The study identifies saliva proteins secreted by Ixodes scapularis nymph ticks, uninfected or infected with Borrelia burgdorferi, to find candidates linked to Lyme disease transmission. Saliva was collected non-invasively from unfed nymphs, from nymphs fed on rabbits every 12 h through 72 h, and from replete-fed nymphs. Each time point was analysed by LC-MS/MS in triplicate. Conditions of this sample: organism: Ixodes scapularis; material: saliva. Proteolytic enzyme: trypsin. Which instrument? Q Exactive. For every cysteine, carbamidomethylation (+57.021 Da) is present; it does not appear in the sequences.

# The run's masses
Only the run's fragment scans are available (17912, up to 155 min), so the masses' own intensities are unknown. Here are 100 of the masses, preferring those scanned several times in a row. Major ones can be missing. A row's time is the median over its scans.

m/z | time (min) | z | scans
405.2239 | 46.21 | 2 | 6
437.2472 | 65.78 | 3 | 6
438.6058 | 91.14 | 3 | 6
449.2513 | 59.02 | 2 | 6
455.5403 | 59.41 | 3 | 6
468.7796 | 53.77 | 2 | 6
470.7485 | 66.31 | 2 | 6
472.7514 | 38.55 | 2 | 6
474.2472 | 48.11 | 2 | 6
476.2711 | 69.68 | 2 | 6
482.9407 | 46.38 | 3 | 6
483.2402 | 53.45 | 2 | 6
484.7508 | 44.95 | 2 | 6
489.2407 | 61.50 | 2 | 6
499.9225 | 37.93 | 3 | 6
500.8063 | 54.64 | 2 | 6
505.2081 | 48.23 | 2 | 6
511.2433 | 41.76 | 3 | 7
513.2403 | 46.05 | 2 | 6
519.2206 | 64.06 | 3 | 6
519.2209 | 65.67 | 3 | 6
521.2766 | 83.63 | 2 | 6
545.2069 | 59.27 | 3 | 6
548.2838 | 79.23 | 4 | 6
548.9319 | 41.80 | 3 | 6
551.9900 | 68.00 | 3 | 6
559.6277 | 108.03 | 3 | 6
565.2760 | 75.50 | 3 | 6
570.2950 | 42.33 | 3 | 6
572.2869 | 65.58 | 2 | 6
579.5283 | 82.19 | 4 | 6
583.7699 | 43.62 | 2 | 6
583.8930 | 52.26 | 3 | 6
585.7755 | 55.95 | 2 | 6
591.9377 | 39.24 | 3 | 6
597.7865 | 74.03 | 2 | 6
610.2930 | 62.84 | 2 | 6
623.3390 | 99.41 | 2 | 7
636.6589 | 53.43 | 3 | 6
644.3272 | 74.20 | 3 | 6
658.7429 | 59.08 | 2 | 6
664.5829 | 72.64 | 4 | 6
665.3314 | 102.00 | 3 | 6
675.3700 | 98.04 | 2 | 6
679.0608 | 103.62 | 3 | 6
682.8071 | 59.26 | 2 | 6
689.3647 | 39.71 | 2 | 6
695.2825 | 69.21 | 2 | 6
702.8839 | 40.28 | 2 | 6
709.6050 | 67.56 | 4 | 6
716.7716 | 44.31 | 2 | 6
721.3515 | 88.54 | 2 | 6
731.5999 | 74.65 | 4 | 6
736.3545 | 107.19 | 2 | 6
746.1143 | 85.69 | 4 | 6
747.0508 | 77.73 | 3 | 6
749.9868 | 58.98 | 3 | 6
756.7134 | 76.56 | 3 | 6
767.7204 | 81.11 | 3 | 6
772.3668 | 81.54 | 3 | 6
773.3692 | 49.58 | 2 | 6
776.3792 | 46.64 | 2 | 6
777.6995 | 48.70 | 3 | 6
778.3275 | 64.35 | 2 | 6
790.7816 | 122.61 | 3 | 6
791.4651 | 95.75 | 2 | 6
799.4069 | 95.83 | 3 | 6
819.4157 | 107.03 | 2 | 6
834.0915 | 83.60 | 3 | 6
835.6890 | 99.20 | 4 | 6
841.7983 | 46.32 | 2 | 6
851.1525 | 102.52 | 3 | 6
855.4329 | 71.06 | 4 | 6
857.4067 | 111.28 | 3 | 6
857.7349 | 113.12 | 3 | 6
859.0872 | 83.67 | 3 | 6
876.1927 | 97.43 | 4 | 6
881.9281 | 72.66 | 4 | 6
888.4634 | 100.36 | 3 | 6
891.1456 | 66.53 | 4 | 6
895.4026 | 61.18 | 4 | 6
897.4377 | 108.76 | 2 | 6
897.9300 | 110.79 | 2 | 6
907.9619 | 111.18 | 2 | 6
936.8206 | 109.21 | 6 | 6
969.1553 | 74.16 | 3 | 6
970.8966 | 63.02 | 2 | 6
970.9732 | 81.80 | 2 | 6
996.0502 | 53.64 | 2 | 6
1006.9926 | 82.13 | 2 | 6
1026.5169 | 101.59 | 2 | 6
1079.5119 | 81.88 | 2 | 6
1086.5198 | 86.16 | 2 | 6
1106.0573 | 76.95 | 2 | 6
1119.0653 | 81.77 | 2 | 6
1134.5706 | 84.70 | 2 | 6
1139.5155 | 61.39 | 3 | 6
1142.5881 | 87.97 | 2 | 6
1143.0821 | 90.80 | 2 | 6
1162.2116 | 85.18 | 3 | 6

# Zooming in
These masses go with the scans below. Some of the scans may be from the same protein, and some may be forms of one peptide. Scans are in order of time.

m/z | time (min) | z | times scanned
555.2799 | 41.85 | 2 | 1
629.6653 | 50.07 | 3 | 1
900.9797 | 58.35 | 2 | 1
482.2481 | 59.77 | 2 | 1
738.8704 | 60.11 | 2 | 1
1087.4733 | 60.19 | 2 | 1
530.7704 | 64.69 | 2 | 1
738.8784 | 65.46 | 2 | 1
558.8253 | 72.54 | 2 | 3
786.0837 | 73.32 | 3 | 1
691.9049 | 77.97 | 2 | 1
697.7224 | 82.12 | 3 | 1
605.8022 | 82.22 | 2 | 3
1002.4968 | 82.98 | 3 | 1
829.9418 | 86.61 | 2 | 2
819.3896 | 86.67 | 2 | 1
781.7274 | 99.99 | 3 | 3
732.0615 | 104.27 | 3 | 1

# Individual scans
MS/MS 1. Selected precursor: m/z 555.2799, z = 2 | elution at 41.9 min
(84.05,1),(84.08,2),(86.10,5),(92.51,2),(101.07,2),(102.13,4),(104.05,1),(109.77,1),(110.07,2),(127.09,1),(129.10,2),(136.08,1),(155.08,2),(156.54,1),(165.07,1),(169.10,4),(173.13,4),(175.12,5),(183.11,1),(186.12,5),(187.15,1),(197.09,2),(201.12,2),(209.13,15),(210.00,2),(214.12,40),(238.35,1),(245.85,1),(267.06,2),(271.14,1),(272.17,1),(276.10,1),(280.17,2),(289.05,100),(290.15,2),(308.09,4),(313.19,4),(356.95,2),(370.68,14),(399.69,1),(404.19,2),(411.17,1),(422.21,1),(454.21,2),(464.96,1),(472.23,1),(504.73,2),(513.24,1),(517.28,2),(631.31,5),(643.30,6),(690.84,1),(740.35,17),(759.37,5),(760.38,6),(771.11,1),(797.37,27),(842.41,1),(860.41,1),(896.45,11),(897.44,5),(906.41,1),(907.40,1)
Matches:
#1 VNVGPPCNPR (very high, 99%)
Source protein: Putative actin-binding cytoskeleton protein filamin (A0A4D5RMD3)
Peak assignments:
(84.05,1) ?,(84.08,2) ?,(86.10,5) ?,(92.51,2) ?,(101.07,2) ?,(102.13,4) ?,(104.05,1) ?,(109.77,1) ?,(110.07,2) ?,(127.09,1) ?,(129.10,2) ?,(136.08,1) ?,(155.08,2) ?,(156.54,1) ?,(165.07,1) ?,(169.10,4) ?,(173.13,4) ?,(175.12,5) y1,(183.11,1) ?,(186.12,5) a2,(187.15,1) ?,(197.09,2) b2-NH3,(201.12,2) ?,(209.13,15) ?,(210.00,2) ?,(214.12,40) b2,(238.35,1) ?,(245.85,1) ?,(267.06,2) ?,(271.14,1) int NVG,(272.17,1) y2,(276.10,1) ?,(280.17,2) ?,(289.05,100) ?,(290.15,2) ?,(308.09,4) ?,(313.19,4) b3,(356.95,2) ?,(370.68,14) y6(2+),(399.69,1) ?,(404.19,2) ?,(411.17,1) ?,(422.21,1) ?,(454.21,2) ?,(464.96,1) ?,(472.23,1) ?,(504.73,2) ?,(513.24,1) ?,(517.28,2) ?,(631.31,5) ?,(643.30,6) y5,(690.84,1) ?,(740.35,17) y6,(759.37,5) ?,(760.38,6) ?,(771.11,1) ?,(797.37,27) y7,(842.41,1) ?,(860.41,1) ?,(896.45,11) y8,(897.44,5) ?,(906.41,1) ?,(907.40,1) ?

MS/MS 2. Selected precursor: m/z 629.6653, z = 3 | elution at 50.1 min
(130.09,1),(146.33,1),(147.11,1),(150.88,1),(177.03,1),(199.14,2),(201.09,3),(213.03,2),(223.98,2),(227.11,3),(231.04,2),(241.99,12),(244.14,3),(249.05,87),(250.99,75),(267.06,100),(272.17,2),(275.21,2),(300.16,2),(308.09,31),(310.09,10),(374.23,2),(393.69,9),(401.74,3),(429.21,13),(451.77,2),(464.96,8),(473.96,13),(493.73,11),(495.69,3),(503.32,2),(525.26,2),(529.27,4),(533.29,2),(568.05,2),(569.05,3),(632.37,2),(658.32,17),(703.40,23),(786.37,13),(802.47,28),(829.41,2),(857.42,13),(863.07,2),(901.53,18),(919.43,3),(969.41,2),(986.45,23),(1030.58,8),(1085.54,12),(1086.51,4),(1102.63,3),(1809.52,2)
Matches:
#1 SRPSTEQAEVVAEEVKK (very high, 99%)
Source protein: Uncharacterized protein (IscW_ISCW005014, B7PE34)
Peak assignments:
(130.09,1) y1-NH3,(146.33,1) ?,(147.11,1) y1,(150.88,1) ?,(177.03,1) ?,(199.14,2) ?,(201.09,3) ?,(213.03,2) ?,(223.98,2) ?,(227.11,3) b2-NH3,(231.04,2) ?,(241.99,12) ?,(244.14,3) b2,(249.05,87) ?,(250.99,75) ?,(267.06,100) ?,(272.17,2) ?,(275.21,2) y2,(300.16,2) int AEV,(308.09,31) ?,(310.09,10) ?,(374.23,2) ?,(393.69,9) b7(2+),(401.74,3) y7(2+),(429.21,13) b8(2+),(451.77,2) ?,(464.96,8) ?,(473.96,13) ?,(493.73,11) b9(2+),(495.69,3) ?,(503.32,2) y4,(525.26,2) ?,(529.27,4) b5,(533.29,2) ?,(568.05,2) ?,(569.05,3) ?,(632.37,2) y5,(658.32,17) b6,(703.40,23) y6,(786.37,13) b7,(802.47,28) y7,(829.41,2) ?,(857.42,13) b8,(863.07,2) ?,(901.53,18) y8,(919.43,3) ?,(969.41,2) b9-NH3,(986.45,23) b9,(1030.58,8) y9,(1085.54,12) b10,(1086.51,4) ?,(1102.63,3) ?,(1809.52,2) ?

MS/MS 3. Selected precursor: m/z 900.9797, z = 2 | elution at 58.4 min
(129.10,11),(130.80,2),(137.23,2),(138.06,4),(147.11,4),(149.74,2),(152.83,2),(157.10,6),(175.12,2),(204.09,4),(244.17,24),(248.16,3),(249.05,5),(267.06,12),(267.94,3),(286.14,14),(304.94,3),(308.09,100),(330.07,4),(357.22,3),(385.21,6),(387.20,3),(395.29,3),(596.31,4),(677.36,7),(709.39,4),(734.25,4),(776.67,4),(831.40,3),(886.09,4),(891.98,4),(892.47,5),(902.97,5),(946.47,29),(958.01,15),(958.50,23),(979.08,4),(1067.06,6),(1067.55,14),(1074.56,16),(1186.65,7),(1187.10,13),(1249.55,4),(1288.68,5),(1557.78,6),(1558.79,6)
Matches:
#1 GVEVQTIKPGDGQTFPK (very high, 99%)
Source protein: peptidylprolyl isomerase (IscW_ISCW010191, B7Q018)
Peak assignments:
(129.10,11) a2,(130.80,2) ?,(137.23,2) ?,(138.06,4) ?,(147.11,4) y1,(149.74,2) ?,(152.83,2) ?,(157.10,6) b2,(175.12,2) ?,(204.09,4) ?,(244.17,24) y2,(248.16,3) ?,(249.05,5) ?,(267.06,12) ?,(267.94,3) ?,(286.14,14) b3,(304.94,3) ?,(308.09,100) ?,(330.07,4) ?,(357.22,3) a4,(385.21,6) b4,(387.20,3) ?,(395.29,3) ?,(596.31,4) b6-H2O,(677.36,7) y6,(709.39,4) b7-H2O,(734.25,4) ?,(776.67,4) ?,(831.40,3) y8-H2O,(886.09,4) ?,(891.98,4) p-H2O(2+),(892.47,5) p-NH3(2+),(902.97,5) ?,(946.47,29) y9,(958.01,15) ?,(958.50,23) ?,(979.08,4) ?,(1067.06,6) ?,(1067.55,14) ?,(1074.56,16) y10,(1186.65,7) ?,(1187.10,13) ?,(1249.55,4) ?,(1288.68,5) y12,(1557.78,6) b15,(1558.79,6) b15 13C

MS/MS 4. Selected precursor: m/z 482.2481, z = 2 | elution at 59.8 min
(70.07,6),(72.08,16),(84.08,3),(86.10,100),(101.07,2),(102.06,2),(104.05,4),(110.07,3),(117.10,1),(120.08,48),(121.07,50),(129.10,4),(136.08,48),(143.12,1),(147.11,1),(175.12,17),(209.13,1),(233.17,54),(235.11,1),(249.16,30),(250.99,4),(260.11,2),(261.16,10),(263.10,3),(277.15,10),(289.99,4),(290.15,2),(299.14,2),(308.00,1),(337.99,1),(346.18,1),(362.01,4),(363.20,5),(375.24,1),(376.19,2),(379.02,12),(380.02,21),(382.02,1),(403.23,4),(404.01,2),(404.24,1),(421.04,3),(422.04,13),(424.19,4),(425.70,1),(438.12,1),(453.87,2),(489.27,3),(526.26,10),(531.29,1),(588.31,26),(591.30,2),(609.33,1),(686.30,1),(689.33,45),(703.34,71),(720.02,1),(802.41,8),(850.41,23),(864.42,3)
Matches:
#1 LFDGQLDR (very high, 99%)
Source protein: Putative blood meal-induced serine protease inhibitor (A0A4D5RJ50)
Peak assignments:
(70.07,6) ?,(72.08,16) ?,(84.08,3) ?,(86.10,100) imm L/I,(101.07,2) imm Q,(102.06,2) ?,(104.05,4) ?,(110.07,3) ?,(117.10,1) ?,(120.08,48) imm F,(121.07,50) ?,(129.10,4) ?,(136.08,48) ?,(143.12,1) ?,(147.11,1) ?,(175.12,17) y1,(209.13,1) ?,(233.17,54) a2,(235.11,1) int FD-CO,(249.16,30) ?,(250.99,4) ?,(260.11,2) ?,(261.16,10) b2,(263.10,3) int FD,(277.15,10) ?,(289.99,4) ?,(290.15,2) y2,(299.14,2) ?,(308.00,1) ?,(337.99,1) ?,(346.18,1) ?,(362.01,4) ?,(363.20,5) ?,(375.24,1) ?,(376.19,2) b3,(379.02,12) ?,(380.02,21) ?,(382.02,1) ?,(403.23,4) y3,(404.01,2) ?,(404.24,1) ?,(421.04,3) ?,(422.04,13) ?,(424.19,4) ?,(425.70,1) ?,(438.12,1) ?,(453.87,2) ?,(489.27,3) ?,(526.26,10) ?,(531.29,1) y4,(588.31,26) y5,(591.30,2) ?,(609.33,1) ?,(686.30,1) ?,(689.33,45) ?,(703.34,71) y6,(720.02,1) ?,(802.41,8) ?,(850.41,23) y7,(864.42,3) ?

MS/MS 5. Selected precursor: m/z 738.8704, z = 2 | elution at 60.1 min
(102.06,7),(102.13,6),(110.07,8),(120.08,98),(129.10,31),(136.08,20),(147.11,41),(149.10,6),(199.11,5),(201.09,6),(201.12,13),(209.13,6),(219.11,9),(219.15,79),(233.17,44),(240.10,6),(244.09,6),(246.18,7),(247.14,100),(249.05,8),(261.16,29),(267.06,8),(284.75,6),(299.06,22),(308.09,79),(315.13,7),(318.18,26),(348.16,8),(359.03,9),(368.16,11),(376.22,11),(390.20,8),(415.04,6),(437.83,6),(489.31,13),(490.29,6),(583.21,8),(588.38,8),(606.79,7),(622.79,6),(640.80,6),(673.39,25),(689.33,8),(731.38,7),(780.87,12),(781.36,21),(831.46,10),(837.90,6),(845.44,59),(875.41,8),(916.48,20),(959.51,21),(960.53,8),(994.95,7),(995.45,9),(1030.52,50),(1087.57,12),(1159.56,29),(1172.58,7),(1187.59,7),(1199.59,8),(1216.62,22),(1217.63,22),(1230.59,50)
Matches:
#1 VFAENAGDGELQVK (very high, 99%)
Source protein: Putative actin-binding cytoskeleton protein filamin (A0A4D5RMD3)
Peak assignments:
(102.06,7) imm E,(102.13,6) ?,(110.07,8) ?,(120.08,98) imm F,(129.10,31) y1-H2O,(136.08,20) ?,(147.11,41) y1,(149.10,6) ?,(199.11,5) ?,(201.09,6) int AE,(201.12,13) ?,(209.13,6) ?,(219.11,9) int FA,(219.15,79) a2,(233.17,44) ?,(240.10,6) ?,(244.09,6) int EN,(246.18,7) y2,(247.14,100) b2,(249.05,8) ?,(261.16,29) ?,(267.06,8) ?,(284.75,6) ?,(299.06,22) ?,(308.09,79) ?,(315.13,7) int AEN,(318.18,26) b3,(348.16,8) int FAE,(359.03,9) ?,(368.16,11) ?,(376.22,11) ?,(390.20,8) ?,(415.04,6) ?,(437.83,6) ?,(489.31,13) ?,(490.29,6) ?,(583.21,8) ?,(588.38,8) ?,(606.79,7) y12-H2O(2+),(622.79,6) ?,(640.80,6) ?,(673.39,25) y6,(689.33,8) b7,(731.38,7) ?,(780.87,12) ?,(781.36,21) ?,(831.46,10) ?,(837.90,6) ?,(845.44,59) y8,(875.41,8) ?,(916.48,20) y9,(959.51,21) ?,(960.53,8) ?,(994.95,7) ?,(995.45,9) ?,(1030.52,50) y10,(1087.57,12) ?,(1159.56,29) y11,(1172.58,7) ?,(1187.59,7) ?,(1199.59,8) ?,(1216.62,22) ?,(1217.63,22) ?,(1230.59,50) y12
Further peaks fit a co-eluting peptide: FLEQQNQVLETK, 2+, precursor 738.89. Ions: 261.16 -> b2; 390.20 -> b3; 831.46 -> y7; 959.51 -> y8; 1087.57 -> y9; 1216.62 -> y10

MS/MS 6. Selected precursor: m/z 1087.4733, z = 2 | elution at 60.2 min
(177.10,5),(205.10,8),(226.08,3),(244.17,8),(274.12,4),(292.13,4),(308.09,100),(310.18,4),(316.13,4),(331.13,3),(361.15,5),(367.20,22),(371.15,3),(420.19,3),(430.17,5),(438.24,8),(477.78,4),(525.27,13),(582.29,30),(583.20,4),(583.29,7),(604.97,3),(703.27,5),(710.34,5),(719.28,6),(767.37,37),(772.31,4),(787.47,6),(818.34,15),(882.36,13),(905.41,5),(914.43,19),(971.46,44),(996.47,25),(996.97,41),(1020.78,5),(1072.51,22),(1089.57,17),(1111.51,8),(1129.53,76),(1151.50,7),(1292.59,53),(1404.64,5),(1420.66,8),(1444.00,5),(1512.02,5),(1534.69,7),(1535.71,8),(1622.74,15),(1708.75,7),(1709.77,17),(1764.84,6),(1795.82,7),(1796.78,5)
Matches:
#1 GFSSSSSNQYGTGFGQGSAGYK (very high, 99%)
Source protein: Secreted salivary gland peptide, putative (IscW_ISCW021561, B7Q6K0)
Peak assignments:
(177.10,5) a2,(205.10,8) b2,(226.08,3) ?,(244.17,8) ?,(274.12,4) b3-H2O,(292.13,4) b3,(308.09,100) ?,(310.18,4) y2,(316.13,4) ?,(331.13,3) ?,(361.15,5) b4-H2O,(367.20,22) y3,(371.15,3) ?,(420.19,3) ?,(430.17,5) ?,(438.24,8) y4,(477.78,4) ?,(525.27,13) y5,(582.29,30) y6,(583.20,4) ?,(583.29,7) ?,(604.97,3) ?,(703.27,5) ?,(710.34,5) y7,(719.28,6) ?,(767.37,37) y8,(772.31,4) ?,(787.47,6) ?,(818.34,15) ?,(882.36,13) b9,(905.41,5) ?,(914.43,19) y9,(971.46,44) y10,(996.47,25) ?,(996.97,41) ?,(1020.78,5) ?,(1072.51,22) y11,(1089.57,17) ?,(1111.51,8) y12-H2O,(1129.53,76) y12,(1151.50,7) ?,(1292.59,53) y13,(1404.64,5) ?,(1420.66,8) y14,(1444.00,5) ?,(1512.02,5) ?,(1534.69,7) y15,(1535.71,8) ?,(1622.74,15) ?,(1708.75,7) y17,(1709.77,17) ?,(1764.84,6) ?,(1795.82,7) y18,(1796.78,5) ?

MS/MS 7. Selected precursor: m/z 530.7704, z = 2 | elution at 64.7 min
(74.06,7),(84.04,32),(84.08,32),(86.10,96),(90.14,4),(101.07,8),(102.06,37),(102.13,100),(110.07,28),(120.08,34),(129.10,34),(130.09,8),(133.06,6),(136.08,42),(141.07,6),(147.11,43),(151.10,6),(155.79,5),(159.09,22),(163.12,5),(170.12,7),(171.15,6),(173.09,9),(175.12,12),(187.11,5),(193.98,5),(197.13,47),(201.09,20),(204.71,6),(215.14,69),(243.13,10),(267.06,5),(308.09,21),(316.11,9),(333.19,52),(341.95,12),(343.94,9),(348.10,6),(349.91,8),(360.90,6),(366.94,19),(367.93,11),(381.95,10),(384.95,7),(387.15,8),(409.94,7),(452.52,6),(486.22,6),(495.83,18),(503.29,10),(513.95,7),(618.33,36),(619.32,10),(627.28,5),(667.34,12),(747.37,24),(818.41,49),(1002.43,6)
Matches:
#1 ELAEDAVWK (high, 95%)
Source protein: Putative actin-binding cytoskeleton protein filamin (A0A4D5RMD3)
Peak assignments:
(74.06,7) ?,(84.04,32) imm E-H2O,(84.08,32) imm K-NH3,(86.10,96) imm L/I,(90.14,4) ?,(101.07,8) ?,(102.06,37) a1,(102.13,100) ?,(110.07,28) ?,(120.08,34) ?,(129.10,34) y1-H2O,(130.09,8) y1-NH3,(133.06,6) ?,(136.08,42) ?,(141.07,6) ?,(147.11,43) y1,(151.10,6) ?,(155.79,5) ?,(159.09,22) imm W,(163.12,5) ?,(170.12,7) ?,(171.15,6) ?,(173.09,9) int AE-CO,(175.12,12) ?,(187.11,5) ?,(193.98,5) ?,(197.13,47) ?,(201.09,20) int AE,(204.71,6) ?,(215.14,69) a2,(243.13,10) b2,(267.06,5) ?,(308.09,21) ?,(316.11,9) int AED,(333.19,52) y2,(341.95,12) ?,(343.94,9) ?,(348.10,6) ?,(349.91,8) ?,(360.90,6) ?,(366.94,19) ?,(367.93,11) ?,(381.95,10) ?,(384.95,7) ?,(387.15,8) int AEDA,(409.94,7) ?,(452.52,6) ?,(486.22,6) ?,(495.83,18) ?,(503.29,10) y4,(513.95,7) ?,(618.33,36) y5,(619.32,10) ?,(627.28,5) ?,(667.34,12) ?,(747.37,24) y6,(818.41,49) y7,(1002.43,6) ?

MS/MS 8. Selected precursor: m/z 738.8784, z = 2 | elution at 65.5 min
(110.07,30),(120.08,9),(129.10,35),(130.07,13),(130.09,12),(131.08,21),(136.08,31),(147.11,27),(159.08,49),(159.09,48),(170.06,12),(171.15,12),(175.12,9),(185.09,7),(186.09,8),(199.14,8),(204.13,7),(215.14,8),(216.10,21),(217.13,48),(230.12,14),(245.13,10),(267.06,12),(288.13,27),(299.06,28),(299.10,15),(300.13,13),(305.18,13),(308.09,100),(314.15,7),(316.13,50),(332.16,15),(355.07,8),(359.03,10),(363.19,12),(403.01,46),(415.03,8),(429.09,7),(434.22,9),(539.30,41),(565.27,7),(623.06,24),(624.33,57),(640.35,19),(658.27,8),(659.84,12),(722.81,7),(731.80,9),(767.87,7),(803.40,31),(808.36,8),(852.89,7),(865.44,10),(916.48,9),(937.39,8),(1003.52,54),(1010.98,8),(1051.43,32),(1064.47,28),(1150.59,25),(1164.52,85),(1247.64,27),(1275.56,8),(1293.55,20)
Matches:
#1 SAAPFSLYTPHTGK (very high, 99%)
Source protein: Carboxypeptidase Q (A0A4D5S1T4)
Peak assignments:
(110.07,30) imm H,(120.08,9) imm F,(129.10,35) y1-H2O,(130.07,13) ?,(130.09,12) y1-NH3,(131.08,21) a2,(136.08,31) imm Y,(147.11,27) y1,(159.08,49) b2,(159.09,48) ?,(170.06,12) ?,(171.15,12) ?,(175.12,9) ?,(185.09,7) ?,(186.09,8) ?,(199.14,8) ?,(204.13,7) y2,(215.14,8) ?,(216.10,21) ?,(217.13,48) ?,(230.12,14) b3,(245.13,10) ?,(267.06,12) ?,(288.13,27) ?,(299.06,28) ?,(299.10,15) ?,(300.13,13) ?,(305.18,13) y3,(308.09,100) ?,(314.15,7) ?,(316.13,50) ?,(332.16,15) ?,(355.07,8) ?,(359.03,10) ?,(363.19,12) ?,(403.01,46) ?,(415.03,8) ?,(429.09,7) ?,(434.22,9) ?,(539.30,41) y5,(565.27,7) ?,(623.06,24) ?,(624.33,57) y11(2+),(640.35,19) y6,(658.27,8) ?,(659.84,12) y12(2+),(722.81,7) ?,(731.80,9) ?,(767.87,7) ?,(803.40,31) y7,(808.36,8) ?,(852.89,7) ?,(865.44,10) ?,(916.48,9) y8,(937.39,8) ?,(1003.52,54) y9,(1010.98,8) ?,(1051.43,32) ?,(1064.47,28) ?,(1150.59,25) y10,(1164.52,85) ?,(1247.64,27) y11,(1275.56,8) ?,(1293.55,20) ?

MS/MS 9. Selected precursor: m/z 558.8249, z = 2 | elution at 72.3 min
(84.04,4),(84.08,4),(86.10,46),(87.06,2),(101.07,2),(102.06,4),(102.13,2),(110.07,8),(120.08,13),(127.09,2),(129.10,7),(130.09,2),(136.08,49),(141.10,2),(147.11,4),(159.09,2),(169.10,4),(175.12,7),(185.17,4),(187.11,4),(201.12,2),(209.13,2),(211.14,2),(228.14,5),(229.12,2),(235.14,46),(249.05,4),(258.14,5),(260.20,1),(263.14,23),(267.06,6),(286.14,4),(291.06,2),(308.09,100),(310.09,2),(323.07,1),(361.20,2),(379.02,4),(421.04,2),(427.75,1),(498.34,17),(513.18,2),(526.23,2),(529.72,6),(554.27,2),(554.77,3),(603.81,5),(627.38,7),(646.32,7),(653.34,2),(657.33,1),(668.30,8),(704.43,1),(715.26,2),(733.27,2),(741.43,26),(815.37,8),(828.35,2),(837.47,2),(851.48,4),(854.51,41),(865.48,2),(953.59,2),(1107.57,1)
Matches:
#1 YVINEPLIR (very high, 99%)
Source protein: Putative blood meal-induced serine protease inhibitor (A0A4D5RJ50)
Peak assignments:
(84.04,4) imm E-H2O,(84.08,4) ?,(86.10,46) imm L/I,(87.06,2) imm N,(101.07,2) ?,(102.06,4) imm E,(102.13,2) ?,(110.07,8) ?,(120.08,13) ?,(127.09,2) ?,(129.10,7) ?,(130.09,2) ?,(136.08,49) imm Y,(141.10,2) ?,(147.11,4) ?,(159.09,2) ?,(169.10,4) ?,(175.12,7) y1,(185.17,4) ?,(187.11,4) ?,(201.12,2) ?,(209.13,2) ?,(211.14,2) int PL,(228.14,5) int IN,(229.12,2) ?,(235.14,46) a2,(249.05,4) ?,(258.14,5) ?,(260.20,1) ?,(263.14,23) b2,(267.06,6) ?,(286.14,4) ?,(291.06,2) ?,(308.09,100) ?,(310.09,2) ?,(323.07,1) ?,(361.20,2) ?,(379.02,4) ?,(421.04,2) ?,(427.75,1) ?,(498.34,17) y4,(513.18,2) ?,(526.23,2) ?,(529.72,6) ?,(554.27,2) ?,(554.77,3) ?,(603.81,5) ?,(627.38,7) y5,(646.32,7) ?,(653.34,2) ?,(657.33,1) ?,(668.30,8) ?,(704.43,1) ?,(715.26,2) ?,(733.27,2) ?,(741.43,26) y6,(815.37,8) ?,(828.35,2) ?,(837.47,2) ?,(851.48,4) ?,(854.51,41) y7,(865.48,2) ?,(953.59,2) ?,(1107.57,1) ?

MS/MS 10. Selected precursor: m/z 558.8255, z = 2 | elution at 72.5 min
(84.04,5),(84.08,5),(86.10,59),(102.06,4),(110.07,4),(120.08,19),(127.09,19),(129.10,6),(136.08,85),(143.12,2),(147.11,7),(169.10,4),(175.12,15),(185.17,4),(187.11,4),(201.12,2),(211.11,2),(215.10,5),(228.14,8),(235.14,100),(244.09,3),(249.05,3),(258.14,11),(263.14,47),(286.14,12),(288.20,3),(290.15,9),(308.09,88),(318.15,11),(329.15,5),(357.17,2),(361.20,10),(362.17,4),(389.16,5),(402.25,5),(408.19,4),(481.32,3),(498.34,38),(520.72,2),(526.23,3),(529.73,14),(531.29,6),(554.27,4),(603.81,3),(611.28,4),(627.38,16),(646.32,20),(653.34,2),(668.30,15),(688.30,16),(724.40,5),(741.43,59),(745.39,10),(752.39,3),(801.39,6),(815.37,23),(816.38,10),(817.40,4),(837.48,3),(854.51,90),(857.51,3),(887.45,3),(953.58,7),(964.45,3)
Same precursor as scan 9 and at about the same time. Recurring here: scan 9's b2, y1, y4, y5, y6 and y7.
Matches:
#1 YVINEPLIR (very high, 99%)
Source protein: Putative blood meal-induced serine protease inhibitor (A0A4D5RJ50)
Peak assignments:
(84.04,5) imm E-H2O,(84.08,5) ?,(86.10,59) imm L/I,(102.06,4) imm E,(110.07,4) ?,(120.08,19) ?,(127.09,19) ?,(129.10,6) ?,(136.08,85) imm Y,(143.12,2) ?,(147.11,7) ?,(169.10,4) ?,(175.12,15) y1,(185.17,4) ?,(187.11,4) ?,(201.12,2) ?,(211.11,2) ?,(215.10,5) ?,(228.14,8) int IN,(235.14,100) a2,(244.09,3) int NE,(249.05,3) ?,(258.14,11) ?,(263.14,47) b2,(286.14,12) ?,(288.20,3) y2,(290.15,9) ?,(308.09,88) ?,(318.15,11) ?,(329.15,5) ?,(357.17,2) ?,(361.20,10) ?,(362.17,4) ?,(389.16,5) ?,(402.25,5) ?,(408.19,4) ?,(481.32,3) y4-NH3,(498.34,38) y4,(520.72,2) ?,(526.23,3) ?,(529.73,14) ?,(531.29,6) ?,(554.27,4) ?,(603.81,3) ?,(611.28,4) ?,(627.38,16) y5,(646.32,20) ?,(653.34,2) ?,(668.30,15) ?,(688.30,16) ?,(724.40,5) y6-NH3,(741.43,59) y6,(745.39,10) ?,(752.39,3) ?,(801.39,6) ?,(815.37,23) ?,(816.38,10) ?,(817.40,4) ?,(837.48,3) y7-NH3,(854.51,90) y7,(857.51,3) ?,(887.45,3) ?,(953.58,7) y8,(964.45,3) ?

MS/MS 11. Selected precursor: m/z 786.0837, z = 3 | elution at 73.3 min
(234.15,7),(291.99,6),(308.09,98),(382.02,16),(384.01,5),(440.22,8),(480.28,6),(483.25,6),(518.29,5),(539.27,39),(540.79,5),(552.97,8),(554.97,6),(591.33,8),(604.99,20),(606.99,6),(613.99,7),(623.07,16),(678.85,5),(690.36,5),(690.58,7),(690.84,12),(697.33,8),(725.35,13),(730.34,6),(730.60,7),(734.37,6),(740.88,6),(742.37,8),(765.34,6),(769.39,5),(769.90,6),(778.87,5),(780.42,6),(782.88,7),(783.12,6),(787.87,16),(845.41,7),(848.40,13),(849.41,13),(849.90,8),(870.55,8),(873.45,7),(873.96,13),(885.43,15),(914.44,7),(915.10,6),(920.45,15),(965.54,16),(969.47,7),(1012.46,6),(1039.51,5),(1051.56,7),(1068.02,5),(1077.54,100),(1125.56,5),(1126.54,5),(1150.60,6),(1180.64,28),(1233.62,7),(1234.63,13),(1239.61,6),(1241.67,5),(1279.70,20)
Matches:
#1 ASGPGLKPTGVSAGVPTHFDVFSK (high, 90%)
Source protein: Putative actin-binding cytoskeleton protein filamin (A0A4D5RMD3)
Peak assignments:
(234.15,7) y2,(291.99,6) ?,(308.09,98) ?,(382.02,16) ?,(384.01,5) ?,(440.22,8) y7(2+),(480.28,6) y4,(483.25,6) b6,(518.29,5) b12-NH3(2+),(539.27,39) y9(2+),(540.79,5) ?,(552.97,8) ?,(554.97,6) ?,(591.33,8) ?,(604.99,20) ?,(606.99,6) ?,(613.99,7) ?,(623.07,16) ?,(678.85,5) ?,(690.36,5) ?,(690.58,7) ?,(690.84,12) ?,(697.33,8) int PTHFDV,(725.35,13) y6-NH3,(730.34,6) ?,(730.60,7) ?,(734.37,6) ?,(740.88,6) ?,(742.37,8) y6,(765.34,6) ?,(769.39,5) ?,(769.90,6) ?,(778.87,5) ?,(780.42,6) p-NH3(3+),(782.88,7) ?,(783.12,6) ?,(787.87,16) ?,(845.41,7) ?,(848.40,13) ?,(849.41,13) ?,(849.90,8) ?,(870.55,8) ?,(873.45,7) y17(2+),(873.96,13) y17(2+) 13C,(885.43,15) ?,(914.44,7) ?,(915.10,6) ?,(920.45,15) ?,(965.54,16) b11,(969.47,7) ?,(1012.46,6) ?,(1039.51,5) ?,(1051.56,7) ?,(1068.02,5) ?,(1077.54,100) y9,(1125.56,5) ?,(1126.54,5) ?,(1150.60,6) ?,(1180.64,28) b14,(1233.62,7) y11,(1234.63,13) ?,(1239.61,6) ?,(1241.67,5) ?,(1279.70,20) b15

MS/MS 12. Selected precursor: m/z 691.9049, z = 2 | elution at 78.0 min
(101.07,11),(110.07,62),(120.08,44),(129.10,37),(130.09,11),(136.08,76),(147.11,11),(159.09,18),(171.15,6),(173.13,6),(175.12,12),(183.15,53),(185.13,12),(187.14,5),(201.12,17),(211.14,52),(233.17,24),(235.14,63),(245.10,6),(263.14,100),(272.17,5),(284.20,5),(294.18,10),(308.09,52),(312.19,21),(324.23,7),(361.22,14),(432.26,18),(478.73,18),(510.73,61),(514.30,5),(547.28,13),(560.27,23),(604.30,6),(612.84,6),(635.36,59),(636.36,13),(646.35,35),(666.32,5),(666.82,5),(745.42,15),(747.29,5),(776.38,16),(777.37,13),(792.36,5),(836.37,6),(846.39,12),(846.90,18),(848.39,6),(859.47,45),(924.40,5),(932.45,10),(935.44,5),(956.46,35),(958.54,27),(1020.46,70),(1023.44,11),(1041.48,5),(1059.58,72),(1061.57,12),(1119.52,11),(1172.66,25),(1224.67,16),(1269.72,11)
Matches:
#1 IPITVNVVDTVGR (very high, 99%)
Source protein: Putative salivary secreted protein (A0A4D5RTF0)
Peak assignments:
(101.07,11) ?,(110.07,62) ?,(120.08,44) ?,(129.10,37) ?,(130.09,11) ?,(136.08,76) ?,(147.11,11) ?,(159.09,18) ?,(171.15,6) ?,(173.13,6) ?,(175.12,12) y1,(183.15,53) a2,(185.13,12) ?,(187.14,5) ?,(201.12,17) ?,(211.14,52) b2,(233.17,24) ?,(235.14,63) ?,(245.10,6) ?,(263.14,100) ?,(272.17,5) ?,(284.20,5) ?,(294.18,10) int PIT-H2O,(308.09,52) ?,(312.19,21) int PIT,(324.23,7) b3,(361.22,14) ?,(432.26,18) y4,(478.73,18) ?,(510.73,61) ?,(514.30,5) ?,(547.28,13) y5,(560.27,23) ?,(604.30,6) ?,(612.84,6) ?,(635.36,59) y12(2+),(636.36,13) ?,(646.35,35) y6,(666.32,5) ?,(666.82,5) ?,(745.42,15) y7,(747.29,5) ?,(776.38,16) ?,(777.37,13) ?,(792.36,5) ?,(836.37,6) ?,(846.39,12) ?,(846.90,18) ?,(848.39,6) ?,(859.47,45) y8,(924.40,5) ?,(932.45,10) ?,(935.44,5) ?,(956.46,35) ?,(958.54,27) y9,(1020.46,70) ?,(1023.44,11) ?,(1041.48,5) ?,(1059.58,72) y10,(1061.57,12) ?,(1119.52,11) ?,(1172.66,25) y11,(1224.67,16) ?,(1269.72,11) y12

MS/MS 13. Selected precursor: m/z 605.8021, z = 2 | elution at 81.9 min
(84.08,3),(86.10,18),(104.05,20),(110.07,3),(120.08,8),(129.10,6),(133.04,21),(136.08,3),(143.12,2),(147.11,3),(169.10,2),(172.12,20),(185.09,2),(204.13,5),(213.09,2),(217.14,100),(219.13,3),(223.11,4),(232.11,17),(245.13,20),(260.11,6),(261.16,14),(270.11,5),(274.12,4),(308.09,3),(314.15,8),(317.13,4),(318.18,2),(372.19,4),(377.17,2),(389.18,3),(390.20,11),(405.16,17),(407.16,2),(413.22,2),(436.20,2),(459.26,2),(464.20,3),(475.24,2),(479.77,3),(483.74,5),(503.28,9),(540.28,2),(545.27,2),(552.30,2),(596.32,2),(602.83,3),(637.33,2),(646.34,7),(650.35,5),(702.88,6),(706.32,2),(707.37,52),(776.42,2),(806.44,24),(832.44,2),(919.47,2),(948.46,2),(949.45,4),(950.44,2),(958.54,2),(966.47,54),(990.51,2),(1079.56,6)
Matches:
#1 MLCEFILER (high, 85%)
Source protein: Interferon-related developmental regulator 1 (IFRD1, G1T929, Oryctolagus cuniculus)
Peak assignments:
(84.08,3) ?,(86.10,18) imm L/I,(104.05,20) imm M,(110.07,3) ?,(120.08,8) imm F,(129.10,6) ?,(133.04,21) imm C(cam),(136.08,3) ?,(143.12,2) ?,(147.11,3) ?,(169.10,2) ?,(172.12,20) ?,(185.09,2) ?,(204.13,5) ?,(213.09,2) ?,(217.14,100) a2,(219.13,3) ?,(223.11,4) ?,(232.11,17) ?,(245.13,20) b2,(260.11,6) ?,(261.16,14) ?,(270.11,5) ?,(274.12,4) int LC,(308.09,3) ?,(314.15,8) ?,(317.13,4) ?,(318.18,2) ?,(372.19,4) ?,(377.17,2) a3,(389.18,3) ?,(390.20,11) ?,(405.16,17) b3,(407.16,2) ?,(413.22,2) ?,(436.20,2) ?,(459.26,2) ?,(464.20,3) ?,(475.24,2) ?,(479.77,3) ?,(483.74,5) y7(2+),(503.28,9) int EFIL,(540.28,2) y8(2+),(545.27,2) ?,(552.30,2) ?,(596.32,2) ?,(602.83,3) ?,(637.33,2) ?,(646.34,7) ?,(650.35,5) ?,(702.88,6) ?,(706.32,2) ?,(707.37,52) ?,(776.42,2) ?,(806.44,24) y6,(832.44,2) ?,(919.47,2) ?,(948.46,2) y7-H2O,(949.45,4) y7-NH3,(950.44,2) ?,(958.54,2) ?,(966.47,54) y7,(990.51,2) ?,(1079.56,6) y8

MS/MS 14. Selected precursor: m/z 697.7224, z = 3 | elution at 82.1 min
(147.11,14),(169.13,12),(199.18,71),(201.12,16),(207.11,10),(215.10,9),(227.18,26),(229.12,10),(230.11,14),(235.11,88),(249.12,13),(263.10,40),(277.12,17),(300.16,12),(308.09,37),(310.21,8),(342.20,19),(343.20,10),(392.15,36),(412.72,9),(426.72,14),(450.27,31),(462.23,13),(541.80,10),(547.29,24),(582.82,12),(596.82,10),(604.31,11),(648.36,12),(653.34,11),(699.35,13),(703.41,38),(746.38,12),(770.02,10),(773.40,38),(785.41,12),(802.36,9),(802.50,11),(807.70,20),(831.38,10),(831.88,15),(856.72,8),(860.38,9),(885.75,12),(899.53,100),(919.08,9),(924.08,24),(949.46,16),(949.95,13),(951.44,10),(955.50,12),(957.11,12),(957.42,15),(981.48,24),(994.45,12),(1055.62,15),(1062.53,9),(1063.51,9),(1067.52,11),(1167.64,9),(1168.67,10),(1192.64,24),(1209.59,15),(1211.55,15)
Matches:
#1 GSDVDKLHALGVPVSTLLNR (high, 90%)
Source protein: Carboxypeptidase Q (A0A4D5S1T4)
Peak assignments:
(147.11,14) ?,(169.13,12) ?,(199.18,71) ?,(201.12,16) ?,(207.11,10) ?,(215.10,9) ?,(227.18,26) ?,(229.12,10) ?,(230.11,14) ?,(235.11,88) ?,(249.12,13) ?,(263.10,40) ?,(277.12,17) ?,(300.16,12) ?,(308.09,37) ?,(310.21,8) ?,(342.20,19) ?,(343.20,10) y6-H2O(2+),(392.15,36) ?,(412.72,9) ?,(426.72,14) b8(2+),(450.27,31) y8(2+),(462.23,13) b9(2+),(541.80,10) ?,(547.29,24) b11(2+),(582.82,12) ?,(596.82,10) b12(2+),(604.31,11) ?,(648.36,12) ?,(653.34,11) ?,(699.35,13) ?,(703.41,38) y6,(746.38,12) ?,(770.02,10) ?,(773.40,38) ?,(785.41,12) ?,(802.36,9) ?,(802.50,11) ?,(807.70,20) ?,(831.38,10) ?,(831.88,15) ?,(856.72,8) ?,(860.38,9) ?,(885.75,12) ?,(899.53,100) y8,(919.08,9) ?,(924.08,24) ?,(949.46,16) ?,(949.95,13) ?,(951.44,10) ?,(955.50,12) ?,(957.11,12) ?,(957.42,15) ?,(981.48,24) ?,(994.45,12) ?,(1055.62,15) y10,(1062.53,9) ?,(1063.51,9) ?,(1067.52,11) ?,(1167.64,9) ?,(1168.67,10) ?,(1192.64,24) b12,(1209.59,15) ?,(1211.55,15) ?

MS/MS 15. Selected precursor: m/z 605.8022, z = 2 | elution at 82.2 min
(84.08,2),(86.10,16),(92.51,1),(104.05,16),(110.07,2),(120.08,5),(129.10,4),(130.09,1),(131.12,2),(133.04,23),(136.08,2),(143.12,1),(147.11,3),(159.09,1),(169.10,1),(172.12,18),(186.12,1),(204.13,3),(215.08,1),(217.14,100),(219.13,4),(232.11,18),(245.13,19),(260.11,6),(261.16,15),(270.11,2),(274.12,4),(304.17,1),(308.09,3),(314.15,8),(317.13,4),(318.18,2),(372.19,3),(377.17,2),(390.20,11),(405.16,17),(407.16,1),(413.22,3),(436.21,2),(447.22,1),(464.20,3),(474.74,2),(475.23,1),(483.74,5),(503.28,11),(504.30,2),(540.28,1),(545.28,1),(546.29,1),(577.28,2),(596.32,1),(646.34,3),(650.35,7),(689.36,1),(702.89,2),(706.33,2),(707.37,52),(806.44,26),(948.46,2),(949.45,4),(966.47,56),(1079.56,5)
Same precursor as scan 13 and at about the same time. Shared peaks include scan 13's b2, b3, y6, y7, y7(2+), y8 and y8(2+).
Matches:
#1 MLCEFILER (high, 95%)
Source protein: Interferon-related developmental regulator 1 (IFRD1, G1T929, Oryctolagus cuniculus)
Peak assignments:
(84.08,2) ?,(86.10,16) imm L/I,(92.51,1) ?,(104.05,16) imm M,(110.07,2) ?,(120.08,5) imm F,(129.10,4) ?,(130.09,1) ?,(131.12,2) ?,(133.04,23) imm C(cam),(136.08,2) ?,(143.12,1) ?,(147.11,3) ?,(159.09,1) ?,(169.10,1) ?,(172.12,18) ?,(186.12,1) ?,(204.13,3) ?,(215.08,1) ?,(217.14,100) a2,(219.13,4) ?,(232.11,18) ?,(245.13,19) b2,(260.11,6) ?,(261.16,15) ?,(270.11,2) ?,(274.12,4) int LC,(304.17,1) ?,(308.09,3) ?,(314.15,8) ?,(317.13,4) ?,(318.18,2) ?,(372.19,3) ?,(377.17,2) a3,(390.20,11) ?,(405.16,17) b3,(407.16,1) ?,(413.22,3) ?,(436.21,2) ?,(447.22,1) ?,(464.20,3) ?,(474.74,2) y7-H2O(2+),(475.23,1) y7-NH3(2+),(483.74,5) y7(2+),(503.28,11) ?,(504.30,2) ?,(540.28,1) y8(2+),(545.28,1) ?,(546.29,1) ?,(577.28,2) ?,(596.32,1) ?,(646.34,3) ?,(650.35,7) ?,(689.36,1) ?,(702.89,2) ?,(706.33,2) ?,(707.37,52) ?,(806.44,26) y6,(948.46,2) y7-H2O,(949.45,4) y7-NH3,(966.47,56) y7,(1079.56,5) y8

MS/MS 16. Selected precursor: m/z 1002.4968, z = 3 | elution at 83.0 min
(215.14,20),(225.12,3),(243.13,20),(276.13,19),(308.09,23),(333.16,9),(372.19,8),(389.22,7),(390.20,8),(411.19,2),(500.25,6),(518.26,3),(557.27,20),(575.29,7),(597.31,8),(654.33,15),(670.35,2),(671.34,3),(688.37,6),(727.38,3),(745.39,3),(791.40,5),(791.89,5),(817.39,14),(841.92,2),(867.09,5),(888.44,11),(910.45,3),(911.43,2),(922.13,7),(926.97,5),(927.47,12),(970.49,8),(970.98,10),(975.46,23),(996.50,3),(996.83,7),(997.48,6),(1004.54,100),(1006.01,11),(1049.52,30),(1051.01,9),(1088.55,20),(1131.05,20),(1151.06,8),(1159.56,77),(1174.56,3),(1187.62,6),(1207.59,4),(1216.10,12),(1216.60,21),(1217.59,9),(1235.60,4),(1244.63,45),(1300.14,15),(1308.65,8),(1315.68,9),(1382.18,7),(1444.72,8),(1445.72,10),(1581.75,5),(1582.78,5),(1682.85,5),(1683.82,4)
Matches:
#1 ELFQGLGYSASGLTHEQVLSAYGPHTSR (very high, 99%)
Source protein: Putative blood meal-induced serine protease inhibitor (A0A4D5RJ50)
Peak assignments:
(215.14,20) a2,(225.12,3) b2-H2O,(243.13,20) b2,(276.13,19) int FQ,(308.09,23) ?,(333.16,9) int FQG,(372.19,8) b3-H2O,(389.22,7) int LFQ,(390.20,8) b3,(411.19,2) ?,(500.25,6) y4,(518.26,3) b4,(557.27,20) b5-H2O,(575.29,7) b5,(597.31,8) y5,(654.33,15) y6,(670.35,2) b6-H2O,(671.34,3) b6-NH3,(688.37,6) b6,(727.38,3) b7-H2O,(745.39,3) b7,(791.40,5) y14(2+),(791.89,5) ?,(817.39,14) y7,(841.92,2) y15(2+),(867.09,5) ?,(888.44,11) y8,(910.45,3) ?,(911.43,2) ?,(922.13,7) ?,(926.97,5) y17(2+),(927.47,12) y17(2+) 13C,(970.49,8) y18(2+),(970.98,10) y18(2+) 13C,(975.46,23) y9,(996.50,3) p-H2O(3+),(996.83,7) p-NH3(3+),(997.48,6) y19-NH3(2+),(1004.54,100) ?,(1006.01,11) y19(2+),(1049.52,30) y20(2+),(1051.01,9) b20-NH3(2+),(1088.55,20) y10,(1131.05,20) y21(2+),(1151.06,8) y22-NH3(2+),(1159.56,77) y22(2+),(1174.56,3) ?,(1187.62,6) y11,(1207.59,4) y23-NH3(2+),(1216.10,12) y23(2+),(1216.60,21) y23(2+) 13C,(1217.59,9) ?,(1235.60,4) y24-H2O(2+),(1244.63,45) y24(2+),(1300.14,15) y25-NH3(2+),(1308.65,8) y25(2+),(1315.68,9) y12,(1382.18,7) y26(2+),(1444.72,8) y13,(1445.72,10) y13 13C,(1581.75,5) ?,(1582.78,5) ?,(1682.85,5) y15,(1683.82,4) ?

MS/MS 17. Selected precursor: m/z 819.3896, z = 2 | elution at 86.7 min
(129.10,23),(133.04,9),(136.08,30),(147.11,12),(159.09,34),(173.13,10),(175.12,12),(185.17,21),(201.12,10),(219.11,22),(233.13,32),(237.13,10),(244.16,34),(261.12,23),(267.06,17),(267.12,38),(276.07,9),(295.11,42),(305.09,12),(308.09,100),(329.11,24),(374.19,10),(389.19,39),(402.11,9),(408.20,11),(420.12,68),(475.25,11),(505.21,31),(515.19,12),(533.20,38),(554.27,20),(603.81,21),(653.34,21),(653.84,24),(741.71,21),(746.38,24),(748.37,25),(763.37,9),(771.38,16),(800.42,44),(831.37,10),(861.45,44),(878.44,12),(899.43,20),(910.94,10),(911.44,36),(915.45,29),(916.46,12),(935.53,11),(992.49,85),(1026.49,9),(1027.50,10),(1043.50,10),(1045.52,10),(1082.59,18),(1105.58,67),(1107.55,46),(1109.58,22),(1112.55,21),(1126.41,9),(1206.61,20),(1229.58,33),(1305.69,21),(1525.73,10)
Matches:
#1 SGCDIIMLDNFQPK (very high, 99%)
Source protein: Quinolinate phosphoribosyl transferase C-terminal domain-containing protein (IscW_ISCW024322, B7PPP0)
Peak assignments:
(129.10,23) y1-H2O,(133.04,9) imm C(cam),(136.08,30) ?,(147.11,12) y1,(159.09,34) ?,(173.13,10) ?,(175.12,12) ?,(185.17,21) ?,(201.12,10) ?,(219.11,22) ?,(233.13,32) ?,(237.13,10) ?,(244.16,34) y2,(261.12,23) ?,(267.06,17) ?,(267.12,38) ?,(276.07,9) ?,(295.11,42) ?,(305.09,12) b3,(308.09,100) ?,(329.11,24) ?,(374.19,10) ?,(389.19,39) ?,(402.11,9) b4-H2O,(408.20,11) ?,(420.12,68) b4,(475.25,11) ?,(505.21,31) a5,(515.19,12) b5-H2O,(533.20,38) b5,(554.27,20) ?,(603.81,21) ?,(653.34,21) ?,(653.84,24) ?,(741.71,21) ?,(746.38,24) ?,(748.37,25) y6,(763.37,9) ?,(771.38,16) ?,(800.42,44) ?,(831.37,10) ?,(861.45,44) y7,(878.44,12) ?,(899.43,20) ?,(910.94,10) ?,(911.44,36) ?,(915.45,29) ?,(916.46,12) ?,(935.53,11) ?,(992.49,85) y8,(1026.49,9) ?,(1027.50,10) ?,(1043.50,10) ?,(1045.52,10) ?,(1082.59,18) ?,(1105.58,67) y9,(1107.55,46) ?,(1109.58,22) ?,(1112.55,21) ?,(1126.41,9) ?,(1206.61,20) ?,(1229.58,33) ?,(1305.69,21) ?,(1525.73,10) ?

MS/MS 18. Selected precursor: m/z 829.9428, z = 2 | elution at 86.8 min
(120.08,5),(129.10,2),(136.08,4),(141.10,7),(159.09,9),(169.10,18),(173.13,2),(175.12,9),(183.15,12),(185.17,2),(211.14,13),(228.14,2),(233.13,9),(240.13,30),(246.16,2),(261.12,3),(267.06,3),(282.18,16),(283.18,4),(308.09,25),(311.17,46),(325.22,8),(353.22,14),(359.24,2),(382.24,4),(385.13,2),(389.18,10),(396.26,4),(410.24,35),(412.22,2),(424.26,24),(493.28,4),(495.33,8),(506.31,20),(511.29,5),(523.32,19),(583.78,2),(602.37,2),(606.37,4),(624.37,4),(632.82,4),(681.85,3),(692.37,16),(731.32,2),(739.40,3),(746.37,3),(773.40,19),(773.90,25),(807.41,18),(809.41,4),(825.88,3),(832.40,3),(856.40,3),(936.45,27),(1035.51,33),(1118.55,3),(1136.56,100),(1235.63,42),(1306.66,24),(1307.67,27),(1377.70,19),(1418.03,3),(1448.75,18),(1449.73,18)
Matches:
#1 IPAAAVTVEDADFLAR (very high, 99%)
Source protein: Carboxypeptidase Q (A0A4D5S1T4)
Peak assignments:
(120.08,5) imm F,(129.10,2) ?,(136.08,4) ?,(141.10,7) int PA-CO,(159.09,9) ?,(169.10,18) int PA,(173.13,2) ?,(175.12,9) y1,(183.15,12) a2,(185.17,2) ?,(211.14,13) b2,(228.14,2) ?,(233.13,9) ?,(240.13,30) int PAA,(246.16,2) y2,(261.12,3) ?,(267.06,3) ?,(282.18,16) b3,(283.18,4) ?,(308.09,25) ?,(311.17,46) int PAAA,(325.22,8) a4,(353.22,14) b4,(359.24,2) ?,(382.24,4) ?,(385.13,2) ?,(389.18,10) ?,(396.26,4) a5,(410.24,35) int PAAAV,(412.22,2) ?,(424.26,24) b5,(493.28,4) ?,(495.33,8) a6,(506.31,20) y4,(511.29,5) int PAAAVT,(523.32,19) b6,(583.78,2) ?,(602.37,2) ?,(606.37,4) b7-H2O,(624.37,4) b7,(632.82,4) ?,(681.85,3) ?,(692.37,16) y6,(731.32,2) ?,(739.40,3) ?,(746.37,3) ?,(773.40,19) y15(2+),(773.90,25) y15(2+) 13C,(807.41,18) y7,(809.41,4) ?,(825.88,3) ?,(832.40,3) ?,(856.40,3) ?,(936.45,27) y8,(1035.51,33) y9,(1118.55,3) y10-H2O,(1136.56,100) y10,(1235.63,42) y11,(1306.66,24) y12,(1307.67,27) y12 13C,(1377.70,19) y13,(1418.03,3) ?,(1448.75,18) y14,(1449.73,18) ?

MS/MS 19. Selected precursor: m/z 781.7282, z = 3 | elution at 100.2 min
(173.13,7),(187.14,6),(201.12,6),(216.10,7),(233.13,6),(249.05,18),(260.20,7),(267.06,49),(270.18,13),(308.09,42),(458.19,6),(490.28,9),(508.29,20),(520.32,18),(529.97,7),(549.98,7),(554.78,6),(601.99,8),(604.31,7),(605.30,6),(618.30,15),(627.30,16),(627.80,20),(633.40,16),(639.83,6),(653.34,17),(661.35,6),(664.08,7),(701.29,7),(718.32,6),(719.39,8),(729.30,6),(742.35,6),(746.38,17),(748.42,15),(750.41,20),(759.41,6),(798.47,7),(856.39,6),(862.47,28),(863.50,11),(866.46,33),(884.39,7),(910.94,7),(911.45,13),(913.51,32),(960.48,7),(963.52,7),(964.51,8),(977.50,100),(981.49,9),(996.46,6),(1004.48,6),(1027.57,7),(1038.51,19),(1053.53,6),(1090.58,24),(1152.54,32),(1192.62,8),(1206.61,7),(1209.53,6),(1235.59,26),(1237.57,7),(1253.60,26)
Matches: not identified

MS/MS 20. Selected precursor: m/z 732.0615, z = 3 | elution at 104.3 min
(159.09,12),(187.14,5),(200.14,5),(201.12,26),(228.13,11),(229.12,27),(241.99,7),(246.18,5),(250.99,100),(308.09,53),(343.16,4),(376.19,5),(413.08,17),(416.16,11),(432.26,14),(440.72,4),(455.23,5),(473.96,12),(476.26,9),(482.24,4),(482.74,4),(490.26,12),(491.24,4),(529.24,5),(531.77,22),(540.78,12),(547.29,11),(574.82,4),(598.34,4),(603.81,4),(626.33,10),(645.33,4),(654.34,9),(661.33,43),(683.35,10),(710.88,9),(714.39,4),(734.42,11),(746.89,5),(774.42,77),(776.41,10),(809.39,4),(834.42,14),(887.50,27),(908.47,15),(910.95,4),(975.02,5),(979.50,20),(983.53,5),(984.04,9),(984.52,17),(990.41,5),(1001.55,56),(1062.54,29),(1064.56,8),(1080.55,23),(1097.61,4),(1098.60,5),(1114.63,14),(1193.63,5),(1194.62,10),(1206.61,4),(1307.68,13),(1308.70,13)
Matches:
#1 VEFLHGPQATLNLINDWVK (very high, 99%)
Source protein: Putative blood meal-induced serine protease inhibitor (A0A4D5RJ50)
Peak assignments:
(159.09,12) imm W,(187.14,5) ?,(200.14,5) int LN-CO,(201.12,26) a2,(228.13,11) int LN,(229.12,27) b2,(241.99,7) ?,(246.18,5) y2,(250.99,100) ?,(308.09,53) ?,(343.16,4) int IND,(376.19,5) b3,(413.08,17) ?,(416.16,11) int NDW,(432.26,14) y3,(440.72,4) ?,(455.23,5) ?,(473.96,12) ?,(476.26,9) ?,(482.24,4) ?,(482.74,4) ?,(490.26,12) b9(2+),(491.24,4) ?,(529.24,5) int INDW,(531.77,22) b10-H2O(2+),(540.78,12) b10(2+),(547.29,11) y4,(574.82,4) ?,(598.34,4) a5,(603.81,4) ?,(626.33,10) b5,(645.33,4) b12-H2O(2+),(654.34,9) b12(2+),(661.33,43) y5,(683.35,10) b6,(710.88,9) b13(2+),(714.39,4) ?,(734.42,11) ?,(746.89,5) ?,(774.42,77) y6,(776.41,10) y14-NH3(2+),(809.39,4) ?,(834.42,14) ?,(887.50,27) y7,(908.47,15) b8,(910.95,4) ?,(975.02,5) ?,(979.50,20) b9,(983.53,5) y17(2+),(984.04,9) y17(2+) 13C,(984.52,17) y8-NH3,(990.41,5) ?,(1001.55,56) y8,(1062.54,29) b10-H2O,(1064.56,8) ?,(1080.55,23) b10,(1097.61,4) y9-NH3,(1098.60,5) ?,(1114.63,14) y9,(1193.63,5) b11,(1194.62,10) ?,(1206.61,4) ?,(1307.68,13) b12,(1308.70,13) ?

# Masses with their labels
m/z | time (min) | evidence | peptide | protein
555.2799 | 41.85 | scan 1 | VNVGPPCNPR | Putative actin-binding cytoskeleton protein filamin (A0A4D5RMD3)
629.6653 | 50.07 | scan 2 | SRPSTEQAEVVAEEVKK | Uncharacterized protein (B7PE34)
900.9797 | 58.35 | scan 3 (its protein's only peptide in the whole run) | GVEVQTIKPGDGQTFPK | peptidylprolyl isomerase (B7Q018) (rests on one peptide)
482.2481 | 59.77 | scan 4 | LFDGQLDR | Putative blood meal-induced serine protease inhibitor (A0A4D5RJ50)
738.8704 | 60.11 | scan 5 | VFAENAGDGELQVK | Putative actin-binding cytoskeleton protein filamin (A0A4D5RMD3)
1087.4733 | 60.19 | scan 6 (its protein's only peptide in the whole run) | GFSSSSSNQYGTGFGQGSAGYK | Secreted salivary gland peptide, putative (B7Q6K0) (rests on one peptide)
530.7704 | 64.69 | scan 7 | ELAEDAVWK | Putative actin-binding cytoskeleton protein filamin (A0A4D5RMD3)
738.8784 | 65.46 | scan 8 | SAAPFSLYTPHTGK | Carboxypeptidase Q (A0A4D5S1T4)
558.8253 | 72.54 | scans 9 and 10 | YVINEPLIR | Putative blood meal-induced serine protease inhibitor (A0A4D5RJ50)
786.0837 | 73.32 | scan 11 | ASGPGLKPTGVSAGVPTHFDVFSK | Putative actin-binding cytoskeleton protein filamin (A0A4D5RMD3)
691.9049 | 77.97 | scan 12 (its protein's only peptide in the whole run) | IPITVNVVDTVGR | Putative salivary secreted protein (A0A4D5RTF0) (rests on one peptide)
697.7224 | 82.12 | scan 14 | GSDVDKLHALGVPVSTLLNR | Carboxypeptidase Q (A0A4D5S1T4)
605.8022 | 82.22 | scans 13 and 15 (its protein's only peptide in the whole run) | MLCEFILER | IFRD1 (rests on one peptide)
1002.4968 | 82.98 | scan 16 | ELFQGLGYSASGLTHEQVLSAYGPHTSR | Putative blood meal-induced serine protease inhibitor (A0A4D5RJ50)
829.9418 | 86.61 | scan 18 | IPAAAVTVEDADFLAR | Carboxypeptidase Q (A0A4D5S1T4)
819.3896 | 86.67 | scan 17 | SGCDIIMLDNFQPK | Quinolinate phosphoribosyl transferase C-terminal domain-containing protein (B7PPP0)
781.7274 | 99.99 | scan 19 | not assigned | -
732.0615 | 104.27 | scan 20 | VEFLHGPQATLNLINDWVK | Putative blood meal-induced serine protease inhibitor (A0A4D5RJ50)

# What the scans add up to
- Scans 1, 5, 7 and 11: 4 peptides of Putative actin-binding cytoskeleton protein filamin (A0A4D5RMD3). These scans cover residues 25-33, 379-402, 465-474 and 498-511 of its 774 residues.
- Scans 4, 9, 10, 16 and 20: 4 peptides of Putative blood meal-induced serine protease inhibitor (A0A4D5RJ50). These scans cover residues 70-97, 140-158, 168-175 and 297-305 of its 395 residues.
- Scans 8, 14 and 18: 3 peptides of Carboxypeptidase Q (A0A4D5S1T4). These scans cover residues 245-258, 268-283 and 445-464 of its 510 residues.